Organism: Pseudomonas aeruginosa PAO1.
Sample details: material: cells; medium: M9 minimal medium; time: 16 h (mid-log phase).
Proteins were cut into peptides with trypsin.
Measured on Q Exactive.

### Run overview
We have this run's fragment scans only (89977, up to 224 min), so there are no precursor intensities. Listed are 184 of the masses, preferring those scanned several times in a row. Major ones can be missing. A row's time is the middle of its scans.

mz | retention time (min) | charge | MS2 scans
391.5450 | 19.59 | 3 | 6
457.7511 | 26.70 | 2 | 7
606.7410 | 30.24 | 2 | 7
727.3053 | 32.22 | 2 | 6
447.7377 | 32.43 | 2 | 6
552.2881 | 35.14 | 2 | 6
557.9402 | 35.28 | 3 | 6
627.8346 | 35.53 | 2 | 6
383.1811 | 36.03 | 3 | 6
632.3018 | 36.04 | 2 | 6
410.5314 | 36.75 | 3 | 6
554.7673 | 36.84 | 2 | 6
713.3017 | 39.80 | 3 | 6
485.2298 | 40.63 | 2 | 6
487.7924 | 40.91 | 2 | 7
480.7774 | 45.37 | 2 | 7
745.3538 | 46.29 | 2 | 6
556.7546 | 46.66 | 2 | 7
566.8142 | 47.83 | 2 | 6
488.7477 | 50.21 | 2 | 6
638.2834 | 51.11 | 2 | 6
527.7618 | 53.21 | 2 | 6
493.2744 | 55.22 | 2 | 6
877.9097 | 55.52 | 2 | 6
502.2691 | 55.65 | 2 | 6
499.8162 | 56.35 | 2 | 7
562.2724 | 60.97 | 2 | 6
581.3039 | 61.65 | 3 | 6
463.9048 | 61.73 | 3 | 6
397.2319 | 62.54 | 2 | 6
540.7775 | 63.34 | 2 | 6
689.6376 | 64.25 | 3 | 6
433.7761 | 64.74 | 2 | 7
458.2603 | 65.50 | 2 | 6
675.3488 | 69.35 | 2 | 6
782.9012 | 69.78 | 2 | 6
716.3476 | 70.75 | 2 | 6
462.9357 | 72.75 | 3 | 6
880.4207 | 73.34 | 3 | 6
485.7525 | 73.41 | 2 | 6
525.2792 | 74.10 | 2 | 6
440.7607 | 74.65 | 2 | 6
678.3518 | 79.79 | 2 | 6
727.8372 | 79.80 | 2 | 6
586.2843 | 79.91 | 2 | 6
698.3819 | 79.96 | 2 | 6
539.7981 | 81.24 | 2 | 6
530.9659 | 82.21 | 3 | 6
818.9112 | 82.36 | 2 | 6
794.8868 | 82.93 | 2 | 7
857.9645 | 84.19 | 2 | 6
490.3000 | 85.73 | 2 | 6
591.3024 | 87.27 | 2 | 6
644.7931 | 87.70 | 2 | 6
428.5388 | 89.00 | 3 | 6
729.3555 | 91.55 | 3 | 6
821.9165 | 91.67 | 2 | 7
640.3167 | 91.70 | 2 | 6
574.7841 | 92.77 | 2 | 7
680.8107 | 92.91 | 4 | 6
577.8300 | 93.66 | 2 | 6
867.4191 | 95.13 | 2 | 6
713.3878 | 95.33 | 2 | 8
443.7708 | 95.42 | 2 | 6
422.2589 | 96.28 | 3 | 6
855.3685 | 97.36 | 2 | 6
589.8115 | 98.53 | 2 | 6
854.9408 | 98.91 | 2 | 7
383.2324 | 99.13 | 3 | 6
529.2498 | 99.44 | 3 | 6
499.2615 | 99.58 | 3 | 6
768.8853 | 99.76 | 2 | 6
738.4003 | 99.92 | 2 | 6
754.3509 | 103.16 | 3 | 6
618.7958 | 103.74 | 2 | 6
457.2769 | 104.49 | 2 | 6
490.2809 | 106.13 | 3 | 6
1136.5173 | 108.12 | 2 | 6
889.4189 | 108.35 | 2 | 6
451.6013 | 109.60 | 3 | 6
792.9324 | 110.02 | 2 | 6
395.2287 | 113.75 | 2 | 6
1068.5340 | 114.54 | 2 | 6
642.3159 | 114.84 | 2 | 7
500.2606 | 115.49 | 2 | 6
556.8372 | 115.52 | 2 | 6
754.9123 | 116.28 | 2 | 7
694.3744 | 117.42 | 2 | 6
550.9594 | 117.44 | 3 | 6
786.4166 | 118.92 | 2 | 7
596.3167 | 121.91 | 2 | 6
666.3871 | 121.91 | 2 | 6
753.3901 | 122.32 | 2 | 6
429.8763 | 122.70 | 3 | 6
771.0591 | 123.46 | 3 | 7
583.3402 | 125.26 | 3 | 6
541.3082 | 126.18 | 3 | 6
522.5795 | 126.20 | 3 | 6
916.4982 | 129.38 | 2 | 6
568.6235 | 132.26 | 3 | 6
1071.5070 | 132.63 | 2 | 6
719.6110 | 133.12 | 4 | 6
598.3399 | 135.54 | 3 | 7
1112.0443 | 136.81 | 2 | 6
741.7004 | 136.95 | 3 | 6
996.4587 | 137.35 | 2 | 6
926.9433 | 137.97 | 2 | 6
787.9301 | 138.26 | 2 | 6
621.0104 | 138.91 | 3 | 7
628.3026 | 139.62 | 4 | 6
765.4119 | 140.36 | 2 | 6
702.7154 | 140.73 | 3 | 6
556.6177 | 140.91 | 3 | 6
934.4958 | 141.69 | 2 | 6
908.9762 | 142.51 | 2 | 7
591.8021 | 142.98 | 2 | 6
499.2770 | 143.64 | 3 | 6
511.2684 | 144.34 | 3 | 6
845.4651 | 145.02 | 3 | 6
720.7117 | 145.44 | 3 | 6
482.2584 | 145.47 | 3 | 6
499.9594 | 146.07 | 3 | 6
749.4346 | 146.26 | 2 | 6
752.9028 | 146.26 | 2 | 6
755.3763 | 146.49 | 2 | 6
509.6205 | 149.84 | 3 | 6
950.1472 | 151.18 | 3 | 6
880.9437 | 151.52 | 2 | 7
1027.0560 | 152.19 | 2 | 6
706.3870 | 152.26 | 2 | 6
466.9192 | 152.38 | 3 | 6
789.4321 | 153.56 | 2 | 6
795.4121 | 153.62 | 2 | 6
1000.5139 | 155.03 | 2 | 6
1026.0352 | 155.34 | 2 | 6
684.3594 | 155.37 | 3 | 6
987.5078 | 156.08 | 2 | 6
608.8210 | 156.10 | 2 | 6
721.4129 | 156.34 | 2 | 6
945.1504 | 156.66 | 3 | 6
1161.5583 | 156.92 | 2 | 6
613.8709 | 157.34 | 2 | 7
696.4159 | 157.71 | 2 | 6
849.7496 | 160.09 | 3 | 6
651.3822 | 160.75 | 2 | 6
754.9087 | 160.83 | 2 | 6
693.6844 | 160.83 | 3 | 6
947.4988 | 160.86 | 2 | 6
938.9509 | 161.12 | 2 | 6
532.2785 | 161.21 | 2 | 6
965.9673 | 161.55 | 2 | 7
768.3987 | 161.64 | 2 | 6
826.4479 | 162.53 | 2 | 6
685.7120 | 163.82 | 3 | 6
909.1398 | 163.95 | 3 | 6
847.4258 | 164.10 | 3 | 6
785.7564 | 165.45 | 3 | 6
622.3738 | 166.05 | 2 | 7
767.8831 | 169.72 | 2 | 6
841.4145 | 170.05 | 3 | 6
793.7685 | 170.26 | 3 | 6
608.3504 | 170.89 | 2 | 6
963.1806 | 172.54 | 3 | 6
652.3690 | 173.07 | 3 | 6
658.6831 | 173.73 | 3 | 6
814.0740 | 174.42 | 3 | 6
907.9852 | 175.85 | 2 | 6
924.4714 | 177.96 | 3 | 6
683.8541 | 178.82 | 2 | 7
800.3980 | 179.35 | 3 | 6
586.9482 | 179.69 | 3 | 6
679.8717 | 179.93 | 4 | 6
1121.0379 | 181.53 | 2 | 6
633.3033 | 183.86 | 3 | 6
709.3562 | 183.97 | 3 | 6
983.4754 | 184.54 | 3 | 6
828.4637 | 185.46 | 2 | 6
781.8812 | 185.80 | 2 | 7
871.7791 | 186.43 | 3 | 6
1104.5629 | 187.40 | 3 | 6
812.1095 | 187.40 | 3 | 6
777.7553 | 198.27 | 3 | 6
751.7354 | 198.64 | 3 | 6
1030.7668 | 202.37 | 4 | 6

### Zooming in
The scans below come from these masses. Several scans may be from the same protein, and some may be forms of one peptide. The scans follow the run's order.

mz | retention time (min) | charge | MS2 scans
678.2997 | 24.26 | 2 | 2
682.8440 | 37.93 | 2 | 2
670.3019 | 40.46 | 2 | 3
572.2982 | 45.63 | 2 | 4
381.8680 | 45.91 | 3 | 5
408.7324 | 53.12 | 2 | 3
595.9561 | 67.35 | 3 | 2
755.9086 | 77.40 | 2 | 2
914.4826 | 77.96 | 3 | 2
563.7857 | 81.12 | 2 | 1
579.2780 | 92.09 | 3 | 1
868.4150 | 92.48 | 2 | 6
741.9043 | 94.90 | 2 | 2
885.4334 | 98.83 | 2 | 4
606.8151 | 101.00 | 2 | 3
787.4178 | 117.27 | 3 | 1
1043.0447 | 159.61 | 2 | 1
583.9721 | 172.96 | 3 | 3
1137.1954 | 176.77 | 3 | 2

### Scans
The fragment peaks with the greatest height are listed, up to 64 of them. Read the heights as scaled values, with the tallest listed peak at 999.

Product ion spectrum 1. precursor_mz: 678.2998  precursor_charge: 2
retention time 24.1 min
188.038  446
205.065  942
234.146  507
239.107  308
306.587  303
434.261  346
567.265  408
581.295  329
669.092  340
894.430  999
First choice: GM(+15.99)QEGNAAM(+15.99)SISK (0.90)
Source protein: Protein PilJ (pilJ, P42257)
Peak annotations:
205.065,b2
234.146,y2
434.261,y4
567.265,y11-H2O^2
581.295,y5
894.430,y9

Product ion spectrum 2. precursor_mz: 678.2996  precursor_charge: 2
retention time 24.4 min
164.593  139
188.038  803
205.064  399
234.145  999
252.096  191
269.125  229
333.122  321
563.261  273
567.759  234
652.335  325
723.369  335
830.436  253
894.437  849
The same precursor as scan 1 and at about the same time. The peaks in common include scan 1's b2, y2 and y9.
First choice: GM(+15.99)QEGNAAM(+15.99)SISK (0.99)
Source protein: Protein PilJ (pilJ, P42257)
Peak annotations:
205.064,b2
234.145,y2
269.125,b3-CH4SO
333.122,b3
567.759,y11-NH3^2
652.335,y6
723.369,y7
830.436,y9-CH4SO
894.437,y9

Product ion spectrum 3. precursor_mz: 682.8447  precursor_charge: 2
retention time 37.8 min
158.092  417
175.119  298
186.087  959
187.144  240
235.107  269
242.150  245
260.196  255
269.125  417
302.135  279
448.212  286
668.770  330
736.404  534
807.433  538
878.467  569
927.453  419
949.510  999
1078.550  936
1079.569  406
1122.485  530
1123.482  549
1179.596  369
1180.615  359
First choice: NATEAAAGKGEAFK (0.90)
Source protein: Protein PilJ (pilJ, P42257)
Peak annotations:
158.092,a2
186.087,b2
269.125,b3-H2O
302.135,internal ATE
736.404,y7
807.433,y8
878.467,y9
949.510,y10
1078.550,y11
1179.596,y12

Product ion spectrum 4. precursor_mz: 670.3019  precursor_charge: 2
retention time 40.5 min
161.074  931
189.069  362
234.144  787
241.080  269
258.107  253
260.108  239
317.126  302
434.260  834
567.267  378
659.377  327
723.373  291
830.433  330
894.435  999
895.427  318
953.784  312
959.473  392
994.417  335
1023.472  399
Compared with scan 2, this peptide measures about 16.00 Da lighter. The peaks in common include that scan's y2, y7 and y9. Moved by the same mass: that scan's b2 to 189.069, b3 to 317.126.
First choice: GMQEGNAAM(+15.99)SISK (0.99)
Source protein: Protein PilJ (pilJ, P42257)
Peak annotations:
161.074,a2
189.069,b2
234.144,y2
258.107,internal QE
260.108,internal MQ
317.126,b3
434.260,y4
567.267,y11-H2O^2
723.373,y7
830.433,y9-CH4SO
894.435,y9
959.473,y10-CH4SO
1023.472,y10

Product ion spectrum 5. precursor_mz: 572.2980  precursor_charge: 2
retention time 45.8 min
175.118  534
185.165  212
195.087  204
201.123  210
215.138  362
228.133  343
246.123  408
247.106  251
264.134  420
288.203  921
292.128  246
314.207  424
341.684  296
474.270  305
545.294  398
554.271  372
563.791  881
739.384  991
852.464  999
First choice: QYIGHAGELR (0.99)
Source protein: Protein PilJ (pilJ, P42257)
Peak annotations:
175.118,y1
195.087,internal GH
264.134,a2
288.203,y2
292.128,b2
341.684,y6^2
474.270,y4
545.294,y5
563.791,precursor-NH3^2
739.384,y7
852.464,y8

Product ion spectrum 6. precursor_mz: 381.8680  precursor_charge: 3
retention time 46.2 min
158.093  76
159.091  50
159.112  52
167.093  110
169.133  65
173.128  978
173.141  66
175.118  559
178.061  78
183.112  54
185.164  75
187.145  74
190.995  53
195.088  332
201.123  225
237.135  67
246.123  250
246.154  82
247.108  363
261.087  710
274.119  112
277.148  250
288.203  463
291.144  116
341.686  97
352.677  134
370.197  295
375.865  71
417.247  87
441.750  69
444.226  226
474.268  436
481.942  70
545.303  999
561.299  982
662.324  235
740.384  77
The same neutral mass as scan 5, at another charge and at about the same time. Recurring here: scan 5's y1, y2, y4, y5 and y6^2.
First choice: QYIGHAGELR (0.99)
Source protein: Protein PilJ (pilJ, P42257)
Peak annotations:
158.093,y1-NH3
175.118,y1
274.119,b2-H2O
288.203,y2
291.144,b5-H2O^2
341.686,y6^2
370.197,y7^2
375.865,precursor-H2O^3
417.247,y3
444.226,b4-H2O
474.268,y4
545.303,y5

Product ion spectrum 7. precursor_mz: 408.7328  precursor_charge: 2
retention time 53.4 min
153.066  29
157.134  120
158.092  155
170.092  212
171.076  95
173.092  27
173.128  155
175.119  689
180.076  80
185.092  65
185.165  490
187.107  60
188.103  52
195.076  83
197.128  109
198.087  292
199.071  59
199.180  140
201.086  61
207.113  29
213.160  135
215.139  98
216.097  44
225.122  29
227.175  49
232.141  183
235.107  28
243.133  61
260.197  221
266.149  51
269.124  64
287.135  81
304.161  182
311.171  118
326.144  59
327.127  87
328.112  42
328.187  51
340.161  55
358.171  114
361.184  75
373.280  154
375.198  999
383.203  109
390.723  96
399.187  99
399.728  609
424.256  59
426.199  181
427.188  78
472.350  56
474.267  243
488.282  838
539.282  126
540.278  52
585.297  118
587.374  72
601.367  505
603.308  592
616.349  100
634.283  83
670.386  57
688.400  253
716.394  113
First choice: QSLLAER (0.99)
Source protein: Protein PilJ (pilJ, P42257)
Peak annotations:
158.092,y1-NH3
173.092,internal AE-CO
175.119,y1
188.103,a2
198.087,b2-H2O
199.071,b2-NH3
199.180,internal LL-CO
201.086,internal AE
216.097,b2
227.175,internal LL
287.135,y2-NH3
304.161,y2
311.171,b3-H2O
358.171,y3-NH3
375.198,y3
399.728,precursor-H2O^2
424.256,b4-H2O
488.282,y4
601.367,y5
670.386,y6-H2O
688.400,y6

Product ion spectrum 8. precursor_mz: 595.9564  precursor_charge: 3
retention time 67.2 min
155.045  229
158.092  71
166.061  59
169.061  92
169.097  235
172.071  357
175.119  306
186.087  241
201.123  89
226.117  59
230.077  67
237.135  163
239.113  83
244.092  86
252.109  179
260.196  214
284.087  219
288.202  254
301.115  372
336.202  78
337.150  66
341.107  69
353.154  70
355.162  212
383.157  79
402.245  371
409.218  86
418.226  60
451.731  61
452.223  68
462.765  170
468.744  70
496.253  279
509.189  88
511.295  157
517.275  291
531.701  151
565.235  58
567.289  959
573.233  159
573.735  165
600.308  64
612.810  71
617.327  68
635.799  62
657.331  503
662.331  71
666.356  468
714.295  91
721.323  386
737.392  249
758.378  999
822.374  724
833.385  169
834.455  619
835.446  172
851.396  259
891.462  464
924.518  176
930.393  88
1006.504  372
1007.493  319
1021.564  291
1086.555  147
First choice: GNEVVHNTITGM(+15.99)DNIR (0.99)
Source protein: Protein PilJ (pilJ, P42257)
Peak annotations:
155.045,b2-NH3
158.092,y1-NH3
172.071,b2
175.119,y1
284.087,b3-NH3
288.202,y2
301.115,b3
336.202,internal VVH
353.154,internal HNT
383.157,b4-NH3
402.245,y3
452.223,internal VHNT
517.275,y4
600.308,y5-CH4SO
635.799,y11-NH3^2
657.331,y6-CH4SO
721.323,y6
758.378,y7-CH4SO
822.374,y7
833.385,b8-H2O
851.396,b8
1086.555,y10-CH4SO

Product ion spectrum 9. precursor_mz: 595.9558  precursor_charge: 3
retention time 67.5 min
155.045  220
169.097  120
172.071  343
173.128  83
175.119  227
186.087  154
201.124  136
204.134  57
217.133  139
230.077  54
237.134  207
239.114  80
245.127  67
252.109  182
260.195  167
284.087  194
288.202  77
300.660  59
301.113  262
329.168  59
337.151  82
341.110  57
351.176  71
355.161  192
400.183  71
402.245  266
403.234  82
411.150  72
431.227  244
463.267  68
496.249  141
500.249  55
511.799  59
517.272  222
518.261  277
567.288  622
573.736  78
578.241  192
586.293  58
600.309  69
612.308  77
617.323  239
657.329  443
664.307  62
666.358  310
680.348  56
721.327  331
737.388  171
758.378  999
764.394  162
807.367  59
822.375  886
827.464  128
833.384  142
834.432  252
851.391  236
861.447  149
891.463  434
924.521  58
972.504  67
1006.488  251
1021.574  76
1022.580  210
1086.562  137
The same precursor as scan 8 and at about the same time. Shared peaks include that scan's b3, b8, y1, y2, y3, y4, y6 and y7.
First choice: GNEVVHNTITGM(+15.99)DNIR (0.99)
Source protein: Protein PilJ (pilJ, P42257)
Peak annotations:
155.045,b2-NH3
172.071,b2
175.119,y1
284.087,b3-NH3
288.202,y2
301.113,b3
351.176,internal VHN
400.183,b4
402.245,y3
500.249,y4-NH3
517.272,y4
600.309,y5-CH4SO
657.329,y6-CH4SO
664.307,y5
721.327,y6
758.378,y7-CH4SO
822.375,y7
833.384,b8-H2O
851.391,b8
972.504,y9-CH4SO

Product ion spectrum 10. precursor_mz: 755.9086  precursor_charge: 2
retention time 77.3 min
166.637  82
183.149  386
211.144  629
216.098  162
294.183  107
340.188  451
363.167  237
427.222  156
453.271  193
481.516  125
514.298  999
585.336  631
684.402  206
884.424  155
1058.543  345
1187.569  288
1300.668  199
First choice: LPLESSEAVAPAQAK (0.90)
Source protein: histidine kinase (PA4398, Q9HW08)
Peak annotations:
183.149,a2
211.144,b2
340.188,internal PLE
453.271,b4
514.298,y5
585.336,y6
684.402,y7
1058.543,y11
1300.668,y13

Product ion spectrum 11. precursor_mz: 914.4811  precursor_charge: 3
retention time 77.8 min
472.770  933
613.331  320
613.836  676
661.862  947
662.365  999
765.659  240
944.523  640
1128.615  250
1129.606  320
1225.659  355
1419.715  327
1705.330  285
First choice: VEEQARPPVAAPSSPPPSPPPAPAAAPR (0.60)
Source protein: FimV N-terminal domain-containing protein (PA3340, Q9HYQ5), if the peptide is right
Peak annotations:
472.770,y10^2
613.331,y13^2
661.862,y14^2
662.365,y14^2 isotope
944.523,y10
1128.615,y12
1225.659,y13
1419.715,b14

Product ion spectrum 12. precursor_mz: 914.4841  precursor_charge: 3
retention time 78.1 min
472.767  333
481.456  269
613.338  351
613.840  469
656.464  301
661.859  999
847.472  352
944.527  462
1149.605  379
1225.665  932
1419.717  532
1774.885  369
First choice: VEEQARPPVAAPSSPPPSPPPAPAAAPR (0.60)
Source protein: FimV N-terminal domain-containing protein (PA3340, Q9HYQ5), if the peptide is right
Peak annotations:
472.767,y10^2
613.338,y13^2
613.840,y13^2 isotope
661.859,y14^2
847.472,y9
944.527,y10
1225.665,y13
1419.717,b14

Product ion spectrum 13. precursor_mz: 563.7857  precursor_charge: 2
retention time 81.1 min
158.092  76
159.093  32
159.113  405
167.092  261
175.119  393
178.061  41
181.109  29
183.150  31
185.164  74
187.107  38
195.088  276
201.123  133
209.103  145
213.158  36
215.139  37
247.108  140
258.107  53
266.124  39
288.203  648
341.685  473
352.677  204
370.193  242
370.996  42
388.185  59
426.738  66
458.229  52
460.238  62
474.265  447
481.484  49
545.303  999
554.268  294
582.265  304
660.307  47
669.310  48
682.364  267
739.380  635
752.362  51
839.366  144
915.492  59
Against scan 5, the neutral mass is about 17.02 Da lighter. Recurring here: scan 5's y1, y2, y4, y5, y6^2 and y7.
First choice: (-17.03)-QYIGHAGELR (0.99)
Source protein: Protein PilJ (pilJ, P42257)
Peak annotations:
158.092,y1-NH3
167.092,internal GH-CO
175.119,y1
181.109,internal HA-CO
195.088,internal GH
209.103,internal HA
247.108,a2
258.107,internal AGE
266.124,internal GHA
288.203,y2
341.685,y6^2
370.193,y7^2
388.185,b3
426.738,y8^2
474.265,y4
545.303,y5
554.268,a5
582.265,b5
682.364,y6
739.380,y7
839.366,b8

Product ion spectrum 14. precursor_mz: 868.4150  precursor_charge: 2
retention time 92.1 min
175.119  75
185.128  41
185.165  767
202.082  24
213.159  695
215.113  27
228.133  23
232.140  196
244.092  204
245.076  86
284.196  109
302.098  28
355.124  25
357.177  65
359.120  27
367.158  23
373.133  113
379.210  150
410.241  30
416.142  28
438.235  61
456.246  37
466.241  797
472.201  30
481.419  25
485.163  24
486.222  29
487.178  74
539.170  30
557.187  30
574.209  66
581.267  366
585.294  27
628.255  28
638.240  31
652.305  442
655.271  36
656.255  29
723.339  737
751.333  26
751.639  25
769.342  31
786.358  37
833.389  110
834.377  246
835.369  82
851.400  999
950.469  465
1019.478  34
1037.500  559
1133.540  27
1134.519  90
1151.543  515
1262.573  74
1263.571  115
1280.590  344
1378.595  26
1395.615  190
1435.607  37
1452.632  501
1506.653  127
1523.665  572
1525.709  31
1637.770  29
First choice: VLAGDENSVQAADSFGR (0.99)
Source protein: Protein PilJ (pilJ, P42257)
Peak annotations:
175.119,y1
185.128,internal LA
185.165,a2
202.082,internal NS
213.159,b2
215.113,y2-NH3
228.133,internal VQ
232.140,y2
244.092,internal EN
245.076,internal DE
284.196,b3
302.098,internal GDE
357.177,internal LAGD
359.120,internal DEN
373.133,internal AGDE
379.210,y3
416.142,internal GDEN
438.235,b5-H2O
456.246,b5
466.241,y4
581.267,y5
652.305,y6
723.339,y7
769.342,b8-NH3
786.358,b8
833.389,y8-H2O
834.377,y8-NH3
851.400,y8
950.469,y9
1037.500,y10
1133.540,y11-H2O
1134.519,y11-NH3
1151.543,y11
1262.573,y12-H2O
1263.571,y12-NH3
1280.590,y12
1378.595,y13-NH3
1395.615,y13
1435.607,y14-NH3
1452.632,y14
1506.653,y15-NH3
1523.665,y15

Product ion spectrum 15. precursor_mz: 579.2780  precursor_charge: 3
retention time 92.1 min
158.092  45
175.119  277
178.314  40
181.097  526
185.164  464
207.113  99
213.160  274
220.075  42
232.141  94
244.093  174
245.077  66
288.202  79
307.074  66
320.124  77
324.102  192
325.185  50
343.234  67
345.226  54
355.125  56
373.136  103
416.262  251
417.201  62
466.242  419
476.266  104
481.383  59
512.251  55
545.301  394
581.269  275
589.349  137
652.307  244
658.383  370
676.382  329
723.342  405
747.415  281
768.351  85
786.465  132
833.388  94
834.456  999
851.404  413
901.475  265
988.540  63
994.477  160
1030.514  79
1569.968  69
Same neutral mass as scan 14, at another charge and at about the same time. Shared peaks include that scan's b2, y1, y2, y4, y5, y6, y7 and y8.
First choice: VLAGDENSVQAADSFGR (0.99)
Source protein: Protein PilJ (pilJ, P42257)
Peak annotations:
158.092,y1-NH3
175.119,y1
185.164,a2
213.160,b2
232.141,y2
244.093,internal AGD
373.136,internal AGDE
417.201,y8-H2O^2
466.242,y4
581.269,y5
652.307,y6
723.342,y7
768.351,b8-H2O
833.388,y8-H2O
851.404,y8
Likely interfering peptide: YC(+57.02)SASIMLGR (2+, m/z 579.28): b2 324.102, y3 345.226, y4 476.266, y5 589.349, y6 676.382, y7 747.415, y8 834.456, y9 994.477

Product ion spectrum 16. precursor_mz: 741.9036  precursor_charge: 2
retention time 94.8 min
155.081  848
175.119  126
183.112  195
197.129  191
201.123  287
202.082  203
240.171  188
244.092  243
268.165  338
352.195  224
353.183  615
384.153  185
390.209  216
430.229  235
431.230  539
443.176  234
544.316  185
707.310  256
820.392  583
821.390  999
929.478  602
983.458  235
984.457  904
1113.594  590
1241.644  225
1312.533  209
First choice: QLQALQEQLQQR (0.99)
Source protein: FimV N-terminal domain-containing protein (PA3340, Q9HYQ5)
Peak annotations:
175.119,y1
352.195,b3-H2O
353.183,b3-NH3
431.230,y3
544.316,y4
929.478,y7
1113.594,y9
1241.644,y10

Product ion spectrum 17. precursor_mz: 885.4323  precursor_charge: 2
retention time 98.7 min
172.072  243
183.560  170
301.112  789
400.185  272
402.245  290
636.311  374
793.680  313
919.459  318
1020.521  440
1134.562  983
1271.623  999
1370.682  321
Compared with scan 9, the neutral mass is about 16.00 Da lighter. Shared peaks include that scan's b2, b3, b4 and y3.
First choice: GNEVVHNTITGMDNIR (0.99)
Source protein: Protein PilJ (pilJ, P42257)
Peak annotations:
172.072,b2
301.112,b3
400.185,b4
402.245,y3
636.311,b6
919.459,y8
1020.521,y9
1134.562,y10
1271.623,y11
1370.682,y12

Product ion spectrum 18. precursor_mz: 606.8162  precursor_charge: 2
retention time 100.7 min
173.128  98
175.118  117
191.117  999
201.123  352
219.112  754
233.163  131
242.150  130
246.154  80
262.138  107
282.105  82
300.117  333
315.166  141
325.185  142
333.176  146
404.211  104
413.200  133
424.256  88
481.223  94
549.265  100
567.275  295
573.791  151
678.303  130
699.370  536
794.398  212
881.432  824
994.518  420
First choice: AFISVQYAADK (0.99)
Source protein: Outer membrane protein assembly factor BamE domain-containing protein (PA5108, Q9HU75)
Peak annotations:
173.128,internal IS-CO
191.117,a2
201.123,internal IS
219.112,b2
262.138,y2
315.166,y3-H2O
333.176,y3
404.211,y4
549.265,y5-H2O
567.275,y5
678.303,y6-NH3
794.398,y7
881.432,y8
994.518,y9

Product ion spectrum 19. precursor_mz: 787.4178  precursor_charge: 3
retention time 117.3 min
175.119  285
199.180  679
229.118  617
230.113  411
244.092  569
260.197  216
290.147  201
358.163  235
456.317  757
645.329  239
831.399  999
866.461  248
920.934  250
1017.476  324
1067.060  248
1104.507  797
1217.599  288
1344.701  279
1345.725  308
First choice: unknown
Some peaks fit a peptide that may have been co-isolated: VEELSWGEVGDQAR (2+, m/z 787.87): y1 175.119, b2 229.118, b3 358.163, y6 645.329, y8 831.399, y9 1017.476, y10 1104.507, y11 1217.599

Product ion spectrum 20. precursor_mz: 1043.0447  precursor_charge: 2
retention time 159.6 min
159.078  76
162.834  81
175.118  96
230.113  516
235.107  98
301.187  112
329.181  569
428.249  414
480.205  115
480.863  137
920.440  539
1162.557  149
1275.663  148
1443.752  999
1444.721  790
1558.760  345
First choice: SAAVVVDPALLEPGDEYLAR (0.99)
Source protein: FimV N-terminal domain-containing protein (PA3340, Q9HYQ5)
Peak annotations:
159.078,b2
175.118,y1
230.113,b3
301.187,a4
329.181,b4
428.249,b5
920.440,y8
1162.557,y10
1275.663,y11
1443.752,y13
1558.760,y14

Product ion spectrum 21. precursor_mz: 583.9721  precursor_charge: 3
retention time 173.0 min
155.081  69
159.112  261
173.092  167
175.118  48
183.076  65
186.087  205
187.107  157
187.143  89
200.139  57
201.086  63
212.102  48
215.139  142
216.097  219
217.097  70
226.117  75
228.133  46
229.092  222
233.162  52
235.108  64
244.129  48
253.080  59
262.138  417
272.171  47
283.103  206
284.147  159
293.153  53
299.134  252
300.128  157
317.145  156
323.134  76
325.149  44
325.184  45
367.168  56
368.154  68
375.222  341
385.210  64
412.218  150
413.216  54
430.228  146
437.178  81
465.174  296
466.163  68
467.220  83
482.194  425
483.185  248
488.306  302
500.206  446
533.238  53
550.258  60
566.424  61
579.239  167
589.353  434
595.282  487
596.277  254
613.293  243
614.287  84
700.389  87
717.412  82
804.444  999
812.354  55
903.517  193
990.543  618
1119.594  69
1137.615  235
First choice: EAANNIFSVSQTLLDK (0.99)
Source protein: Protein PilJ (pilJ, P42257)
Peak annotations:
159.112,internal SV-CO
173.092,a2
183.076,b2-H2O
186.087,internal AN
187.107,internal SV
187.143,internal TL-CO
200.139,internal NI-CO
201.086,b2
215.139,internal TL
216.097,internal SQ
217.097,internal FS-H2O
228.133,internal NI
229.092,internal NN
235.108,internal FS
244.129,a3
262.138,y2
299.134,internal SQT-H2O
300.128,internal ANN
317.145,internal SQT
368.154,b4-H2O
375.222,y3
413.216,internal ANNI
430.228,internal SQTL
482.194,b5-H2O
483.185,b5-NH3
488.306,y4
500.206,b5
589.353,y5
595.282,b6-H2O
613.293,b6
700.389,y6-NH3
717.412,y6
804.444,y7
903.517,y8
990.543,y9
1119.594,y10-H2O
1137.615,y10

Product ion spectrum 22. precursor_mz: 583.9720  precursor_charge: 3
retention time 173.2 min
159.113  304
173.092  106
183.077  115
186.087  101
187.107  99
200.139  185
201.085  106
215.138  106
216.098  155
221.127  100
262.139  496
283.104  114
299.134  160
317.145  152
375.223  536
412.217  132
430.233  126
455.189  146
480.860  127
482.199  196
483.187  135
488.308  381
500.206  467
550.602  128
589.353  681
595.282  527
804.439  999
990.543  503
The same precursor as scan 21 and at about the same time. The peaks in common include that scan's b2, b5, y2, y3, y4, y5, y7 and y9.
First choice: EAANNIFSVSQTLLDK (0.99)
Source protein: Protein PilJ (pilJ, P42257)
Peak annotations:
159.113,internal SV-CO
173.092,a2
183.077,b2-H2O
186.087,internal AN
187.107,internal SV
201.085,b2
215.138,internal TL
216.098,internal SQ
262.139,y2
299.134,internal SQT-H2O
317.145,internal SQT
375.223,y3
482.199,b5-H2O
483.187,b5-NH3
488.308,y4
500.206,b5
589.353,y5
595.282,b6-H2O
804.439,y7
990.543,y9

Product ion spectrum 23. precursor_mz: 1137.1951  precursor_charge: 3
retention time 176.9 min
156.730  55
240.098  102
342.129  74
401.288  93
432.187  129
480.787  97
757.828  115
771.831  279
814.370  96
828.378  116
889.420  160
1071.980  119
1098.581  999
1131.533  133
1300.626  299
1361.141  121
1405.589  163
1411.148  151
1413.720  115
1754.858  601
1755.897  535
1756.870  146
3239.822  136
First choice: unknown

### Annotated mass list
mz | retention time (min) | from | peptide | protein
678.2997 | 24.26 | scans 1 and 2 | GM(+15.99)QEGNAAM(+15.99)SISK | pilJ
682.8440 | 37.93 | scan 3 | NATEAAAGKGEAFK | pilJ
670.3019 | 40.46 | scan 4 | GMQEGNAAM(+15.99)SISK | pilJ
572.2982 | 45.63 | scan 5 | QYIGHAGELR | pilJ
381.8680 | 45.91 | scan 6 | QYIGHAGELR | pilJ
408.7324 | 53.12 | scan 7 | QSLLAER | pilJ
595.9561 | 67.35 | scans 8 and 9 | GNEVVHNTITGM(+15.99)DNIR | pilJ
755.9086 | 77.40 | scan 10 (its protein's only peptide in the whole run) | LPLESSEAVAPAQAK | histidine kinase (Q9HW08) (rests on one peptide)
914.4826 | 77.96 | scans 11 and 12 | VEEQARPPVAAPSSPPPSPPPAPAAAPR (uncertain) | FimV N-terminal domain-containing protein (Q9HYQ5), if the peptide is right
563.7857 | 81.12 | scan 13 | (-17.03)-QYIGHAGELR | pilJ
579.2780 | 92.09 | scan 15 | VLAGDENSVQAADSFGR | pilJ
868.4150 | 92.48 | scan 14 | VLAGDENSVQAADSFGR | pilJ
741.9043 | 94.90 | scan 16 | QLQALQEQLQQR | FimV N-terminal domain-containing protein (Q9HYQ5)
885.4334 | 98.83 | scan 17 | GNEVVHNTITGMDNIR | pilJ
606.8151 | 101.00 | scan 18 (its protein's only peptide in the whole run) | AFISVQYAADK | Outer membrane protein assembly factor BamE domain-containing protein (Q9HU75) (rests on one peptide)
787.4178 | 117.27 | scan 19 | not assigned | -
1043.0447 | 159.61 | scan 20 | SAAVVVDPALLEPGDEYLAR | FimV N-terminal domain-containing protein (Q9HYQ5)
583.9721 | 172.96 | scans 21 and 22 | EAANNIFSVSQTLLDK | pilJ
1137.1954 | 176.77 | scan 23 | not assigned | -

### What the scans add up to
- Scans 1, 2, 3, 4, 5, 6, 7, 8, 9, 13, 14, 15, 17, 21 and 22: 7 peptides of Protein PilJ (pilJ, P42257). These scans cover residues 49-58, 67-80, 184-190, 198-214, 225-237, 276-291 and 470-485 of its 682 residues.
- Scans 16 and 20: 2 peptides of FimV N-terminal domain-containing protein (PA3340, Q9HYQ5). These scans cover residues 160-179 and 298-309 of its 682 residues. Scans 11 and 12 may belong here too.